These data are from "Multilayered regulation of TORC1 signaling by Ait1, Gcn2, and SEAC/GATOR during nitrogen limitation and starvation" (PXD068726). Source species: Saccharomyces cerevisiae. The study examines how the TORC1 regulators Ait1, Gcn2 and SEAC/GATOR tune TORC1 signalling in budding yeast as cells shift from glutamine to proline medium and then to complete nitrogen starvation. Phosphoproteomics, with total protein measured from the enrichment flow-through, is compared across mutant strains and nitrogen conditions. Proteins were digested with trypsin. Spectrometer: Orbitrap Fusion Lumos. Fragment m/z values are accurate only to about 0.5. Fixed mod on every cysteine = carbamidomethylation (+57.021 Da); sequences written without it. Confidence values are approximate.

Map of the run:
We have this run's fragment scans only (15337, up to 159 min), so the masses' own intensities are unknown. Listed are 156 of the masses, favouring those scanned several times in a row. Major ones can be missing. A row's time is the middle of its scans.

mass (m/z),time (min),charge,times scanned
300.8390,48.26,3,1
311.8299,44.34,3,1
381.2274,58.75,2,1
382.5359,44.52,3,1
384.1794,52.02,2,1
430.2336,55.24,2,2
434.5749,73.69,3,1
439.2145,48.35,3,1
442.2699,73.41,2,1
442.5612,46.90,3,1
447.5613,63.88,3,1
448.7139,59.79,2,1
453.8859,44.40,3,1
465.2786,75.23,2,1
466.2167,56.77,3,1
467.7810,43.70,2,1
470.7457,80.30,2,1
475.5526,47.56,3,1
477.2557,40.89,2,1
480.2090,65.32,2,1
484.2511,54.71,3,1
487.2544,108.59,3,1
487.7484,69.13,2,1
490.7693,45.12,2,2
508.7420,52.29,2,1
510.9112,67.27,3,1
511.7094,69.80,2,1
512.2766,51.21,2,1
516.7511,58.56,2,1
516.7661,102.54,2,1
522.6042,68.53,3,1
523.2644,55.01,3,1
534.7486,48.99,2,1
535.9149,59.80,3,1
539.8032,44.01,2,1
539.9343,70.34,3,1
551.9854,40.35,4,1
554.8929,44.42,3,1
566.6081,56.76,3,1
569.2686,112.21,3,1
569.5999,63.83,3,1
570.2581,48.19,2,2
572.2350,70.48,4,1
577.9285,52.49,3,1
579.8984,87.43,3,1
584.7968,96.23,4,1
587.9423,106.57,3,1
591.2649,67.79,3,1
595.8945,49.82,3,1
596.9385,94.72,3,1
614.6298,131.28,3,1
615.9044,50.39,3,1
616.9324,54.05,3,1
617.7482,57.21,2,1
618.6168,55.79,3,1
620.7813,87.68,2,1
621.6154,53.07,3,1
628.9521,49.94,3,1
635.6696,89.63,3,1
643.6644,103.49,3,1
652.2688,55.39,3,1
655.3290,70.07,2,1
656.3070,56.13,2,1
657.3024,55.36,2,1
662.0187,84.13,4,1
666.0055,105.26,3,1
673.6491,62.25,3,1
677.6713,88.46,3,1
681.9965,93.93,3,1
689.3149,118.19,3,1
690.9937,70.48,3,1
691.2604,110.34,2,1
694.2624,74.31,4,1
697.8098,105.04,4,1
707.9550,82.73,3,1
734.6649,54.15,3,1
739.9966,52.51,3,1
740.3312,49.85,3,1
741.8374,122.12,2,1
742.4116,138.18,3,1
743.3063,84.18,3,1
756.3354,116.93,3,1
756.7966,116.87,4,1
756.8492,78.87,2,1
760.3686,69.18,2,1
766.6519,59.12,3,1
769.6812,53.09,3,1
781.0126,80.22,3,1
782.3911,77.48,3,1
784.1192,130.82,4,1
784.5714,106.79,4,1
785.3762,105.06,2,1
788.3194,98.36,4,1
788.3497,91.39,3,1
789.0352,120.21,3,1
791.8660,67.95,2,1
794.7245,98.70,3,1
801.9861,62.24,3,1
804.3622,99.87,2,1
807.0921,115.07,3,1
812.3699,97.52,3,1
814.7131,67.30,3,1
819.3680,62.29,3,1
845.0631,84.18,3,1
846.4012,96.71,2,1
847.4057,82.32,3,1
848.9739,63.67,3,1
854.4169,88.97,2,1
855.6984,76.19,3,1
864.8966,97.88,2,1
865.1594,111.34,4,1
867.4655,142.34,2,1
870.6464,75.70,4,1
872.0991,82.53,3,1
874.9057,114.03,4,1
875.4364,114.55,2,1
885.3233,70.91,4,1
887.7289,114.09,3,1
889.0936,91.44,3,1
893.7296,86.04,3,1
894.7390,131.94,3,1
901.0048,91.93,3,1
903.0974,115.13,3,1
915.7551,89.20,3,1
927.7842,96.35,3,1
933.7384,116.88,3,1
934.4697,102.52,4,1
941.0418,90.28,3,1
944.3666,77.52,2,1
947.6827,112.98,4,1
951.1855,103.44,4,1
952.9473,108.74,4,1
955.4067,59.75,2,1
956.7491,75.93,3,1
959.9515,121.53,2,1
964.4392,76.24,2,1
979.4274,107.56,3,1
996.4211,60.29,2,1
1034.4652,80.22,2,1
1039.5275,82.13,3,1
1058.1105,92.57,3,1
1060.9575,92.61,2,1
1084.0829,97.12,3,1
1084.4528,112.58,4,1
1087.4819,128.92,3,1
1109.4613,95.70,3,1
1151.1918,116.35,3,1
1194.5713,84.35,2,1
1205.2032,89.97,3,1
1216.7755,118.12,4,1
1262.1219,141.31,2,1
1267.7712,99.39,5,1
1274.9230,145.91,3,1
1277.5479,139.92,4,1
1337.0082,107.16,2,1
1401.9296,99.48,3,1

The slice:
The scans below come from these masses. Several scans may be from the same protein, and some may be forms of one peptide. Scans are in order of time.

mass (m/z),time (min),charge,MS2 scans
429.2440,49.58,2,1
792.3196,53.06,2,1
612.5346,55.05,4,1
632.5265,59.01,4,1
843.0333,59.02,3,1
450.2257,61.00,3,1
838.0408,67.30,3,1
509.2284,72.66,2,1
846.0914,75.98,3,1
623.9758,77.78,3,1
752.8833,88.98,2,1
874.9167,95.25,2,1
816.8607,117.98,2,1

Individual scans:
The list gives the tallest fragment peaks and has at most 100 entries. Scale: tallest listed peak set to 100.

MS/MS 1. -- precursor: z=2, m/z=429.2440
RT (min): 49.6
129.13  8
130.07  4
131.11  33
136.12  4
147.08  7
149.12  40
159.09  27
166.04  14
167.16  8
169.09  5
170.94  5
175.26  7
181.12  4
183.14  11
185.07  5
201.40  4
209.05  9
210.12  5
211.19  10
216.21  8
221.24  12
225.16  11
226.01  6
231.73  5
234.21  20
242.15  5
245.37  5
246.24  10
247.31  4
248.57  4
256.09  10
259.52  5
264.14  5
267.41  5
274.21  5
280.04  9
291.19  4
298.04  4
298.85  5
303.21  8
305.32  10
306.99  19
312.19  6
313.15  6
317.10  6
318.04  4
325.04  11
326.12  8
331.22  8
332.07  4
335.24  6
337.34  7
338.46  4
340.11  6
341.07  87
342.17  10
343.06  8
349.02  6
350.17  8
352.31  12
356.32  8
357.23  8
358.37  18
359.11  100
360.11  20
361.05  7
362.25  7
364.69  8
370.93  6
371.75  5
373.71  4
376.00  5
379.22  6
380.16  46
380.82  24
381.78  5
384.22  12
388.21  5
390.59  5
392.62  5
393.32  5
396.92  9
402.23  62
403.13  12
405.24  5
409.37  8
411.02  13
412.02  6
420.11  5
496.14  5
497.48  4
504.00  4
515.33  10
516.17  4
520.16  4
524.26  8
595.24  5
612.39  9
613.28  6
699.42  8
Potential peptides: no confident match

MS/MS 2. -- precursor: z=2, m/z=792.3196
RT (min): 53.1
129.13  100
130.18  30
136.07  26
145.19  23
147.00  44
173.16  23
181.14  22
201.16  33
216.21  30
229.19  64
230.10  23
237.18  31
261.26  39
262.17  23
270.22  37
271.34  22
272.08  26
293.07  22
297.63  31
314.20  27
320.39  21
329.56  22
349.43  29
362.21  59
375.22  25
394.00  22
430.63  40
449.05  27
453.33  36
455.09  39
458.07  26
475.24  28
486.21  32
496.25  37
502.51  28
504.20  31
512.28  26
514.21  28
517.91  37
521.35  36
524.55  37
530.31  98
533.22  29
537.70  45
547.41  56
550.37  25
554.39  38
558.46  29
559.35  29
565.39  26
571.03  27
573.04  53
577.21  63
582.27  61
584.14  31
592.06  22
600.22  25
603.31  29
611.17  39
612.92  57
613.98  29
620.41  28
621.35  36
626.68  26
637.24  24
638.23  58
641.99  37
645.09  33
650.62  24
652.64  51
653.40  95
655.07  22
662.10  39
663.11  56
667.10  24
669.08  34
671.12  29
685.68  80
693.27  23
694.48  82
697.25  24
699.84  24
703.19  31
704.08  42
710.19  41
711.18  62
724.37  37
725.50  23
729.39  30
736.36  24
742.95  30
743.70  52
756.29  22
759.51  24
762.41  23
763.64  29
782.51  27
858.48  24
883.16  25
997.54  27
Potential peptides: {"RLSS[+79.9663]SS[+79.9663]M[+15.9949]EPATNK": 0.25, "RLSSS[+79.9663]S[+79.9663]M[+15.9949]EPATNK": 0.20, "RLSS[+79.9663]S[+79.9663]SM[+15.9949]EPATNK": 0.15, "RLS[+79.9663]SSS[+79.9663]M[+15.9949]EPATNK": 0.15, "something else": 0.25}
The doubt is over which residue is modified.
From: Increased rDNA silencing protein 4 (IRS4, P36115), if the peptide is right
Interpreted peaks under the best match:
129.13: a1 or y1-H2O
147.00: y1
261.26: y2
270.22: b2
362.21: y3
512.28: y5-H2O
530.31: y5
611.17: b5
743.70: prec-H3PO4++

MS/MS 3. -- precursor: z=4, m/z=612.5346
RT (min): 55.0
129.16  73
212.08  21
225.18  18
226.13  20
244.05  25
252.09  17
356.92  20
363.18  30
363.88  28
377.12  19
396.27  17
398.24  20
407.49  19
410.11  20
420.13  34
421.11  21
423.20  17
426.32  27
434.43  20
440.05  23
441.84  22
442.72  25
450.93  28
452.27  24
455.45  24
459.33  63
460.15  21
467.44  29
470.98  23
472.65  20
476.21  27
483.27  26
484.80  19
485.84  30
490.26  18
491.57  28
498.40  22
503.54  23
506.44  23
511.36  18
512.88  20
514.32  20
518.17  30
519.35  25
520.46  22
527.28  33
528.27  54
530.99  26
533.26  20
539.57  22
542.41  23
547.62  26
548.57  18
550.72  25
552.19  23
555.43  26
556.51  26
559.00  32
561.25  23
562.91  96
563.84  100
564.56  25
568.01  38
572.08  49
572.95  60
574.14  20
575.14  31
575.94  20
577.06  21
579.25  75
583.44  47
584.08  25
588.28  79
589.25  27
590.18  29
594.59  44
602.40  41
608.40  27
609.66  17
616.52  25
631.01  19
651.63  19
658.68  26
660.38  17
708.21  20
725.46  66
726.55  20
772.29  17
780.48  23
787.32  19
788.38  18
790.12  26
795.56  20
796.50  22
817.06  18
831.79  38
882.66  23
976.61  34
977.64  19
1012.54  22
Potential peptides: {"KT[+79.9663]SVSTNAENDHASSLHEGNLR": 0.25, "KTSVST[+79.9663]NAENDHASSLHEGNLR": 0.20, "KTS[+79.9663]VSTNAENDHASSLHEGNLR": 0.20, "KTSVS[+79.9663]TNAENDHASSLHEGNLR": 0.15, "something else": 0.20}
The doubt is over which residue is modified.
From: Increased rDNA silencing protein 4 (IRS4, P36115)
Interpreted peaks under the best match:
398.24: b4-H3PO4
450.93: b9-H3PO4++
459.33: y4
460.15: y4 M+1
527.28: y14+++
575.14: b16+++
583.44: b5
725.46: y6
726.55: y6 M+1
790.12: y14++
882.66: y16++
976.61: y18++
1012.54: y9

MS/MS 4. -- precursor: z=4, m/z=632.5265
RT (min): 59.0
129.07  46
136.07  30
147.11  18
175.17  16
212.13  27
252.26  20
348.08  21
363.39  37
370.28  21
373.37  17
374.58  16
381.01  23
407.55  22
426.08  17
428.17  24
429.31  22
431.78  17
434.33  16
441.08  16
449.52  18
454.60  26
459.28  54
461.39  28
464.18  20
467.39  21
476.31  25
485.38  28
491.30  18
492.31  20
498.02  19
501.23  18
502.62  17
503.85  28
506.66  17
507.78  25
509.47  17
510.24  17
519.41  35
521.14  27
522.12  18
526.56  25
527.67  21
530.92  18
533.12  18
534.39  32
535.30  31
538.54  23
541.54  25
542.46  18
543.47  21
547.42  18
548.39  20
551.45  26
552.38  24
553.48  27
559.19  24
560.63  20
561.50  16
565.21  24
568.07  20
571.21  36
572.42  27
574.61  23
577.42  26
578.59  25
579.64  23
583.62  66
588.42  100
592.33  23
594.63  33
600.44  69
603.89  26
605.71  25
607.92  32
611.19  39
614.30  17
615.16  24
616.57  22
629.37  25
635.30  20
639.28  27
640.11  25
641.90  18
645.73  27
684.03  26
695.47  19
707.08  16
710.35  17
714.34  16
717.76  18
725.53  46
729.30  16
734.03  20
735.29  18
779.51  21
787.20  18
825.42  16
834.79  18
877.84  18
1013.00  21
Potential peptides: {"KT[+79.9663]S[+79.9663]VSTNAENDHASSLHEGNLR": 0.25, "KT[+79.9663]SVS[+79.9663]TNAENDHASSLHEGNLR": 0.15, "KTS[+79.9663]VS[+79.9663]TNAENDHASSLHEGNLR": 0.10, "KTS[+79.9663]VST[+79.9663]NAENDHASSLHEGNLR": 0.10, "something else": 0.40}
The doubt is over which residue is modified.
From: Increased rDNA silencing protein 4 (IRS4, P36115), if the peptide is right
Interpreted peaks under the best match:
175.17: y1
212.13: b2-H3PO4
363.39: y6++
459.28: y4
588.42: y5
607.92: prec-H3PO4++++
611.19: y11++
725.53: y6 or y13++
825.42: y15++

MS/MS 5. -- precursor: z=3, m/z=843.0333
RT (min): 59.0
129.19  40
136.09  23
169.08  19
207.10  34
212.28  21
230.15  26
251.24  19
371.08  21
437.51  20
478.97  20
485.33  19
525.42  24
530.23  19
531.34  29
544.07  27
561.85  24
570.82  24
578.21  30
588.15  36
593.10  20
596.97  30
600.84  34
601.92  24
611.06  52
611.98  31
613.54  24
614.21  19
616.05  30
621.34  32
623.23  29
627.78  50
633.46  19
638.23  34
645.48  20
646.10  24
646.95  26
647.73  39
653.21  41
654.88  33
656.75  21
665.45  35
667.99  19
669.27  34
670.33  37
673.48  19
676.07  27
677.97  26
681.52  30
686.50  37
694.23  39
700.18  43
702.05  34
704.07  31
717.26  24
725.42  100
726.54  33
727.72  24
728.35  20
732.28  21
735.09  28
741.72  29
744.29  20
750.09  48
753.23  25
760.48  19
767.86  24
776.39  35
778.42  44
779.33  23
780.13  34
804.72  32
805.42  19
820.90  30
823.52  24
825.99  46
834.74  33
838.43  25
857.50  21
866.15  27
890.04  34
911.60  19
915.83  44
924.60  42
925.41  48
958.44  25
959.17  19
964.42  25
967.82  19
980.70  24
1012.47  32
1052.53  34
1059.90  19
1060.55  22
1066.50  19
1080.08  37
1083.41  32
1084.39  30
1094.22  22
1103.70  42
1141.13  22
Potential peptides: {"KTS[+79.9663]VST[+79.9663]NAENDHASSLHEGNLR": 0.35, "KTSVS[+79.9663]T[+79.9663]NAENDHASSLHEGNLR": 0.25, "KTS[+79.9663]VS[+79.9663]TNAENDHASSLHEGNLR": 0.15, "KT[+79.9663]SVST[+79.9663]NAENDHASSLHEGNLR": 0.05, "something else": 0.20}
The doubt is over which residue is modified.
From: Increased rDNA silencing protein 4 (IRS4, P36115)
Interpreted peaks under the best match:
230.15: b2
485.33: b5-H3PO4
588.15: y5
611.06: y11++
725.42: y6 or y13++
838.43: y7
925.41: y8
1012.47: y9
1083.41: y10

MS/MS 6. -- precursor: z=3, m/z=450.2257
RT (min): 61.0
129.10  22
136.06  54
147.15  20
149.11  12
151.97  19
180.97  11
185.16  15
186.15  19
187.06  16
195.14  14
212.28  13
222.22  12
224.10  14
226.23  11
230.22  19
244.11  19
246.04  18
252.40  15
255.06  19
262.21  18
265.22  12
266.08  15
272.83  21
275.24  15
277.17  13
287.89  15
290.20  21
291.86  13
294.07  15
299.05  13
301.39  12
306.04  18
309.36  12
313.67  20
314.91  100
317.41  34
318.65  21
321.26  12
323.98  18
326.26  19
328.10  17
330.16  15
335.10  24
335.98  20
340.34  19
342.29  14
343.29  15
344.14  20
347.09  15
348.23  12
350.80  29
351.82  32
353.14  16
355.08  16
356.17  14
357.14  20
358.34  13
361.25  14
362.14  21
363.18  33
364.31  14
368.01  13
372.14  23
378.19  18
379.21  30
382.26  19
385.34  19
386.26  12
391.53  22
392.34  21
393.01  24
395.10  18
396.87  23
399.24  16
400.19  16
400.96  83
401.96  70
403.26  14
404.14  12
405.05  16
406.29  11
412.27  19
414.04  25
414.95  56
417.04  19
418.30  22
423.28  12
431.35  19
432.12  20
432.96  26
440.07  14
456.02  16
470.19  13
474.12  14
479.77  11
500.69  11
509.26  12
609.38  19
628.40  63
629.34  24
Potential peptides: {"DNNVYDPERVK": 0.70, "something else": 0.30}
From: Clathrin heavy chain (CHC1, P22137), if the peptide is right
Interpreted peaks:
136.06: immonium Y
147.15: y1
246.04: y2
314.91: y5++
344.14: b3
400.96: b7-H2O++
628.40: y5
629.34: y5 M+1

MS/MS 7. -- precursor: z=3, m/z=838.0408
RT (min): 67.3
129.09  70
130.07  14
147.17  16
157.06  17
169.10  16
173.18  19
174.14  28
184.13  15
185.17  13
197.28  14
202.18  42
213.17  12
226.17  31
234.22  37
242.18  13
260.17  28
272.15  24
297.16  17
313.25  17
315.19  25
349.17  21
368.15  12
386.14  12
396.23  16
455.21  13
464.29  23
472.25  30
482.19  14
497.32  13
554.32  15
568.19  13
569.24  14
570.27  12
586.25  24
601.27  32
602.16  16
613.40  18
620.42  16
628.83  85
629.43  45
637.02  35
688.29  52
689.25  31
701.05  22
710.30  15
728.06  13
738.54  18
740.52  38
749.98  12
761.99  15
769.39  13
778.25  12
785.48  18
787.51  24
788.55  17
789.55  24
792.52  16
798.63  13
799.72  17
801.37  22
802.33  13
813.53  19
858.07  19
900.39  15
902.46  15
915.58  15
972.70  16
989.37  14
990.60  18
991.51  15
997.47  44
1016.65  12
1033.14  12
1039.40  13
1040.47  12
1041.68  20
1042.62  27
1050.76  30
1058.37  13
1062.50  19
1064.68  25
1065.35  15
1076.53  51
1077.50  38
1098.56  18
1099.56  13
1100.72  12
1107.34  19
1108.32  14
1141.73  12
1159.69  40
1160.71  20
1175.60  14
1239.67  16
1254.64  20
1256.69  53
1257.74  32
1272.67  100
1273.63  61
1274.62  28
Potential peptides: {"NSLS[+79.9663]SDNLSNKPVSSDVSHDDSK": 0.65, "NSLSS[+79.9663]DNLSNKPVSSDVSHDDSK": 0.30}
The doubt is over which residue is modified.
From: Arrestin-related trafficking adapter 6 (ALY1, P36117)
Interpreted peaks under the best match:
129.09: y1-H2O
147.17: y1
174.14: a2
184.13: b2-H2O
202.18: b2
234.22: y2
315.19: b3
349.17: y3
464.29: y4
482.19: b4
569.24: b5
586.25: b6-H3PO4
601.27: y5
602.16: y5 M+1
620.42: b12-H3PO4++
637.02: y12++
688.29: y6
701.05: y13++
769.39: y7-H2O
787.51: y7
801.37: y15++
813.53: b8-H3PO4
858.07: y16++
900.39: b9-H3PO4
902.46: y8
972.70: y18++
989.37: y9
1050.76: y20-H3PO4++
1076.53: y10
1077.50: y10 M+1
1175.60: y11
1239.67: b12-H3PO4
1272.67: y12
1273.63: y12 M+1

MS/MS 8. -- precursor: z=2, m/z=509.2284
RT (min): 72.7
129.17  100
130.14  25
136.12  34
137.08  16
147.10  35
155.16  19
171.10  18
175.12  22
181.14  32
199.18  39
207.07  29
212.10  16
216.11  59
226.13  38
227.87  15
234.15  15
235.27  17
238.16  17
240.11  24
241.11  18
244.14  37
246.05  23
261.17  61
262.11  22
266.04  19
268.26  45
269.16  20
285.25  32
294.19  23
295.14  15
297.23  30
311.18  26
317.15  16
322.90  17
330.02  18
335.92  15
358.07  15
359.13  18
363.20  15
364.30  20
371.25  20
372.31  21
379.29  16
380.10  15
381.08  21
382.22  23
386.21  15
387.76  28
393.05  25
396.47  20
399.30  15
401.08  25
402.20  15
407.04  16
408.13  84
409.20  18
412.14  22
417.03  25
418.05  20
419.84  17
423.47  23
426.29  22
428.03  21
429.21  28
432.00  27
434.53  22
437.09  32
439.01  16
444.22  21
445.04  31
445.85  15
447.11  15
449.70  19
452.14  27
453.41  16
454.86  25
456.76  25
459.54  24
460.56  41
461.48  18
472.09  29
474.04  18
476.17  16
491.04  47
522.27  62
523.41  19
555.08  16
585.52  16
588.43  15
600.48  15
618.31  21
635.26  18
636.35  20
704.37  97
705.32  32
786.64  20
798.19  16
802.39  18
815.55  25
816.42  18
Potential peptides: {"SQS[+79.9663]LNFNK": 0.99}
From: Arrestin-related trafficking adapter 6 (ALY1, P36117)
Interpreted peaks:
129.17: y1-H2O
147.10: y1
216.11: b2
261.17: y2
285.25: b3-H3PO4
408.13: y3
409.20: y3 M+1
460.56: prec-H3PO4++
522.27: y4
523.41: y4 M+1
635.26: y5
704.37: y6-H3PO4
705.32: y6-H3PO4 M+1
802.39: y6

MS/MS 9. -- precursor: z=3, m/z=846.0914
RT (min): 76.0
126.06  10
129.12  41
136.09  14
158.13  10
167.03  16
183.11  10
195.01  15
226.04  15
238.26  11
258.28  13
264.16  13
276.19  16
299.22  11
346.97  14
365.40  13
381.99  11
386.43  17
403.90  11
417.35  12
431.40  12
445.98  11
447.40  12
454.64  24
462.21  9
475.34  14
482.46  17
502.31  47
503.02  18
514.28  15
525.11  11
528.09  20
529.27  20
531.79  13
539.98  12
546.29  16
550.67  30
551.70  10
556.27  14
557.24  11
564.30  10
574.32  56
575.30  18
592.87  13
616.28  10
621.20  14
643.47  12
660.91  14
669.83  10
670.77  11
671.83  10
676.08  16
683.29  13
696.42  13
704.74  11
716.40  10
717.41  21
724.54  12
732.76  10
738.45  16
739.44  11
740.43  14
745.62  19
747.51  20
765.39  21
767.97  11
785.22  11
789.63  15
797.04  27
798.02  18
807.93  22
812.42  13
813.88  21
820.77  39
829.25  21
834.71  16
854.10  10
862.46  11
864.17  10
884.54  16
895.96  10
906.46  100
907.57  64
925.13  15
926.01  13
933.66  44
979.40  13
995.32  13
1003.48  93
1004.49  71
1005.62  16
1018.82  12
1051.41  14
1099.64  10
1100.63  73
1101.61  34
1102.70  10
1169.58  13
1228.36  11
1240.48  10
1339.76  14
Potential peptides: {"KFQAVPKPTSNAS[+79.9663]PPPASSGFNAR": 0.75, "KFQAVPKPTS[+79.9663]NASPPPASSGFNAR": 0.15, "KFQAVPKPT[+79.9663]SNASPPPASSGFNAR": 0.05}
The doubt is over which residue is modified.
From: Protein BUR2 (BUR2, Q05949)
Interpreted peaks under the best match:
158.13: y1-NH3
238.26: b4++
276.19: b2
475.34: b4
502.31: y10++
546.29: y5-H2O or a5
550.67: y11++
556.27: b5-H2O
564.30: y5
574.32: b5
575.30: b5 M+1
669.83: y13++ or b13-H3PO4++
738.45: y7
820.77: y16++
906.46: y9
907.57: y9 M+1
933.66: y18++
1003.48: y10
1004.49: y10 M+1
1100.63: y11
1101.61: y11 M+1
1169.58: y12-H3PO4

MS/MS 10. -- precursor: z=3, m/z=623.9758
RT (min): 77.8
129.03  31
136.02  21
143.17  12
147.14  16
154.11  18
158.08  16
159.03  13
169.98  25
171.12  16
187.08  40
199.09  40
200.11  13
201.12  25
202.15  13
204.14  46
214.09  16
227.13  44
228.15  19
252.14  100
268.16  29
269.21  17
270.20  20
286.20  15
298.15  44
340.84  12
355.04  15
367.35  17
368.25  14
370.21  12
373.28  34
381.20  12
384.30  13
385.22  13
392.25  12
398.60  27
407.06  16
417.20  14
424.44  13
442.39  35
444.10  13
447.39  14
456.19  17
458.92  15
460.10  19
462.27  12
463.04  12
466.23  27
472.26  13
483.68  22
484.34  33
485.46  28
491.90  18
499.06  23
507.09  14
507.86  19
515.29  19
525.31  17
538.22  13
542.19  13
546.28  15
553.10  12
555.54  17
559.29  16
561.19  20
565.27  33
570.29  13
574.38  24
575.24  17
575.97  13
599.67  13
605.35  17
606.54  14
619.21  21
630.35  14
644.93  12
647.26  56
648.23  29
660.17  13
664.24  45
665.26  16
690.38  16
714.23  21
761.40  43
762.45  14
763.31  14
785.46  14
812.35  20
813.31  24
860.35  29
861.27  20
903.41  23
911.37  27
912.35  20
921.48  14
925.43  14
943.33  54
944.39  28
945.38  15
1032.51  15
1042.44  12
Potential peptides: {"SS[+79.9663]SLRSNVVVAETSPEK": 0.35, "S[+79.9663]SSLRSNVVVAETSPEK": 0.35, "SSS[+79.9663]LRSNVVVAETSPEK": 0.20, "SSSLRS[+79.9663]NVVVAETSPEK": 0.05}
The doubt is over which residue is modified.
From: Nucleoporin NUP60 (NUP60, P39705)
Interpreted peaks under the best match:
129.03: y1-H2O
147.14: y1
187.08: y3++
227.13: a2
373.28: y3
456.19: b8++
460.10: y4
555.54: b10++
561.19: y5
630.35: y12++
690.38: y6
761.40: y7
762.45: y7 M+1
812.35: b7
860.35: y8
861.27: y8 M+1
911.37: b8

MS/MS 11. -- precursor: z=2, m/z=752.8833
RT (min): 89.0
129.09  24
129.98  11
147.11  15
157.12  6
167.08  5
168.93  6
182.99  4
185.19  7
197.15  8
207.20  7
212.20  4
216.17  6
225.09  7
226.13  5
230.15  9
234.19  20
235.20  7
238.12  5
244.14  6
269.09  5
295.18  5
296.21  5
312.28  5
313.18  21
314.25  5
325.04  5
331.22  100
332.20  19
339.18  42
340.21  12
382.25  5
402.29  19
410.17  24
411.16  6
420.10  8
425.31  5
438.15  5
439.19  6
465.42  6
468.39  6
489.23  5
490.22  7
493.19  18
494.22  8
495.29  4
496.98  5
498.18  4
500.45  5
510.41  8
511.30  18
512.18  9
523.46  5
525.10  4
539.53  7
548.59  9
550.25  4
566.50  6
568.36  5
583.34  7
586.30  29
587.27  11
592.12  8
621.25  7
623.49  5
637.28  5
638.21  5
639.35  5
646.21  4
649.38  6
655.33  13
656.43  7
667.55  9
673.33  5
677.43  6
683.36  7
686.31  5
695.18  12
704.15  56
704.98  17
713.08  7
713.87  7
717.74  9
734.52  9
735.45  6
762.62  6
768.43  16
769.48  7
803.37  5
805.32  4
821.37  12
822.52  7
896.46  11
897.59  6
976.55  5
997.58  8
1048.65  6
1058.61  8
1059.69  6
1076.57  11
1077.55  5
Potential peptides: {"[-17.0265]-QLNATKIS[+79.9663]PSAPSK": 0.98}
From: Nucleoporin NUP60 (NUP60, P39705)
Interpreted peaks:
129.09: y1-H2O
147.11: y1
197.15: a2
207.20: b2-H2O
216.17: y2-H2O
225.09: b2
234.19: y2
313.18: y3-H2O
331.22: y3
339.18: b3
382.25: a4
402.29: y4
410.17: b4
411.16: b4 M+1
489.23: y5
493.19: b5-H2O
511.30: b5
548.59: y10++
568.36: y6-H2O
586.30: y6
587.27: y6 M+1
639.35: b6
655.33: y7-H3PO4
656.43: y7-H3PO4 M+1
704.15: prec-H3PO4++
734.52: b7-H2O
768.43: y8-H3PO4
769.48: y8-H3PO4 M+1
821.37: b8-H3PO4
822.52: b8-H3PO4 M+1
896.46: y9-H3PO4
897.59: y9-H3PO4 M+1
976.55: y9-H2O
997.58: y10-H3PO4
1076.57: b11-H3PO4

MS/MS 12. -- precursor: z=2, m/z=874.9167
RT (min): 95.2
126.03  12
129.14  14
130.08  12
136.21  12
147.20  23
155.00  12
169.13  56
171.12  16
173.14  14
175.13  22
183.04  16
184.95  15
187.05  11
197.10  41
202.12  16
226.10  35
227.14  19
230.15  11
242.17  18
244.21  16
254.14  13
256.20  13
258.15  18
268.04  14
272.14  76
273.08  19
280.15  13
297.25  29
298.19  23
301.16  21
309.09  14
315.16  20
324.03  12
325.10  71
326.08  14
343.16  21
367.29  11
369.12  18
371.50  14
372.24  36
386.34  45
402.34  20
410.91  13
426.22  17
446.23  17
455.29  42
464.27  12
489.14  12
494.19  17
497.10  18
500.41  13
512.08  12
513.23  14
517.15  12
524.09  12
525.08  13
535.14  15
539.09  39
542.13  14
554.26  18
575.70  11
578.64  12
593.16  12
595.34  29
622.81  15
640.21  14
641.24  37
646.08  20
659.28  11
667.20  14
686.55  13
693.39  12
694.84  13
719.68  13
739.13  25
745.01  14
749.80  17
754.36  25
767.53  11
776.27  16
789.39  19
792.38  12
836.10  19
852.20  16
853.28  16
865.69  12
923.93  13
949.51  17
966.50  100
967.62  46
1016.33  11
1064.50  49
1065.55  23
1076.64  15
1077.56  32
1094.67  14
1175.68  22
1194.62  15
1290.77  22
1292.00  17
Potential peptides: {"GDSTPVQPDLSVT[+79.9663]PQK": 0.99}
From: Nucleoporin NUP60 (NUP60, P39705)
Interpreted peaks:
129.14: y1-H2O
147.20: y1
155.00: b2-H2O
173.14: b2
242.17: b3-H2O
258.15: y2-NH3
343.16: b4-H2O
372.24: y3
455.29: y4-H3PO4
554.26: y5-H3PO4
641.24: y6-H3PO4
667.20: b7-H2O
754.36: y7-H3PO4 or a8
966.50: y9-H3PO4
1064.50: y9
1065.55: y9 M+1
1094.67: y10-H3PO4
1290.77: y12-H3PO4

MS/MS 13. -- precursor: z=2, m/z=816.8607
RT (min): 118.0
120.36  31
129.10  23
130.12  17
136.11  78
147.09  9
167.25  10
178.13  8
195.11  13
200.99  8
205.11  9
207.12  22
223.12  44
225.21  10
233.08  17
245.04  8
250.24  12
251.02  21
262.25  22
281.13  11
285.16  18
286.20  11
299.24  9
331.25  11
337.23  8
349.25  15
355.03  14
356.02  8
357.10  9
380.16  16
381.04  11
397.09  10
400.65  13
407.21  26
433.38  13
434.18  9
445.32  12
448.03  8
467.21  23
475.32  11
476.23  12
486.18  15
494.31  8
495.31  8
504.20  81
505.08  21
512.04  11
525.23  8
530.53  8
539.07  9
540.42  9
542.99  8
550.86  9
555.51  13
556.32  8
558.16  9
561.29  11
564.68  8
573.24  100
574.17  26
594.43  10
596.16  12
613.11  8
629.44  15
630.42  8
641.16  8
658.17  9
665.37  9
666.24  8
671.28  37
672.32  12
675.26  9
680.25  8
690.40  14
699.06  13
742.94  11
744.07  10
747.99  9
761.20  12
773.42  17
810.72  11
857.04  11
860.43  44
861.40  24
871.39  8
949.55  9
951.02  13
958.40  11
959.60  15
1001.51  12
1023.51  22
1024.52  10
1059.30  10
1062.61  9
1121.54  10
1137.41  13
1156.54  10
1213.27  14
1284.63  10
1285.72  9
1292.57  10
Potential peptides: {"YSFNYSSLPS[+79.9663]PYK": 0.99}
From: Nucleoporin NUP60 (NUP60, P39705)
Interpreted peaks:
120.36: immonium F
129.10: y1-H2O
147.09: y1
223.12: a2
233.08: b2-H2O
251.02: b2
380.16: b3-H2O
407.21: y3
476.23: y4-H3PO4
494.31: b4-H2O
512.04: b4
561.29: y9++
573.24: y5-H3PO4
658.17: b5-NH3
671.28: y5
672.32: y5 M+1
675.26: b5
773.42: y7-H3PO4
860.43: y8-H3PO4
861.40: y8-H3PO4 M+1
871.39: y7
958.40: y8
1023.51: y9-H3PO4
1024.52: y9-H3PO4 M+1
1059.30: b9
1121.54: y9
1137.41: y10-H3PO4
1284.63: y11-H3PO4
1285.72: y11-H3PO4 M+1

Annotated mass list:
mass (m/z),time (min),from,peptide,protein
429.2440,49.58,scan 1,unknown,-
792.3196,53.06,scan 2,RLSS[+79.9663]SS[+79.9663]M[+15.9949]EPATNK (only a guess),"IRS4, if the peptide is right"
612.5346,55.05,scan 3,KT[+79.9663]SVSTNAENDHASSLHEGNLR (site uncertain),IRS4
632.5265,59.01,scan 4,KT[+79.9663]S[+79.9663]VSTNAENDHASSLHEGNLR (only a guess),"IRS4, if the peptide is right"
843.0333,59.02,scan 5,KTS[+79.9663]VST[+79.9663]NAENDHASSLHEGNLR (site uncertain),IRS4
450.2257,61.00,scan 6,DNNVYDPERVK (uncertain),"CHC1, if the peptide is right"
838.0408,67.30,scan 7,NSLS[+79.9663]SDNLSNKPVSSDVSHDDSK (site uncertain),ALY1
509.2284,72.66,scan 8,SQS[+79.9663]LNFNK,ALY1
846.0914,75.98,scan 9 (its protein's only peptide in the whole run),KFQAVPKPTSNAS[+79.9663]PPPASSGFNAR (site uncertain),BUR2 (rests on one peptide)
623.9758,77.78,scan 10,SS[+79.9663]SLRSNVVVAETSPEK (site uncertain),NUP60
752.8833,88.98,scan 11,[-17.0265]-QLNATKIS[+79.9663]PSAPSK,NUP60
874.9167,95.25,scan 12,GDSTPVQPDLSVT[+79.9663]PQK,NUP60
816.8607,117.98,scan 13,YSFNYSSLPS[+79.9663]PYK,NUP60

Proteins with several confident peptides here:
- Scans 7 and 8: 2 peptides of Arrestin-related trafficking adapter 6 (ALY1, P36117). These scans cover residues 181-203 and 822-829 of its 915 residues.
- Scans 10, 11, 12 and 13: 4 peptides of Nucleoporin NUP60 (NUP60, P39705). These scans cover residues 213-225, 345-358, 369-385 and 448-463 of its 539 residues.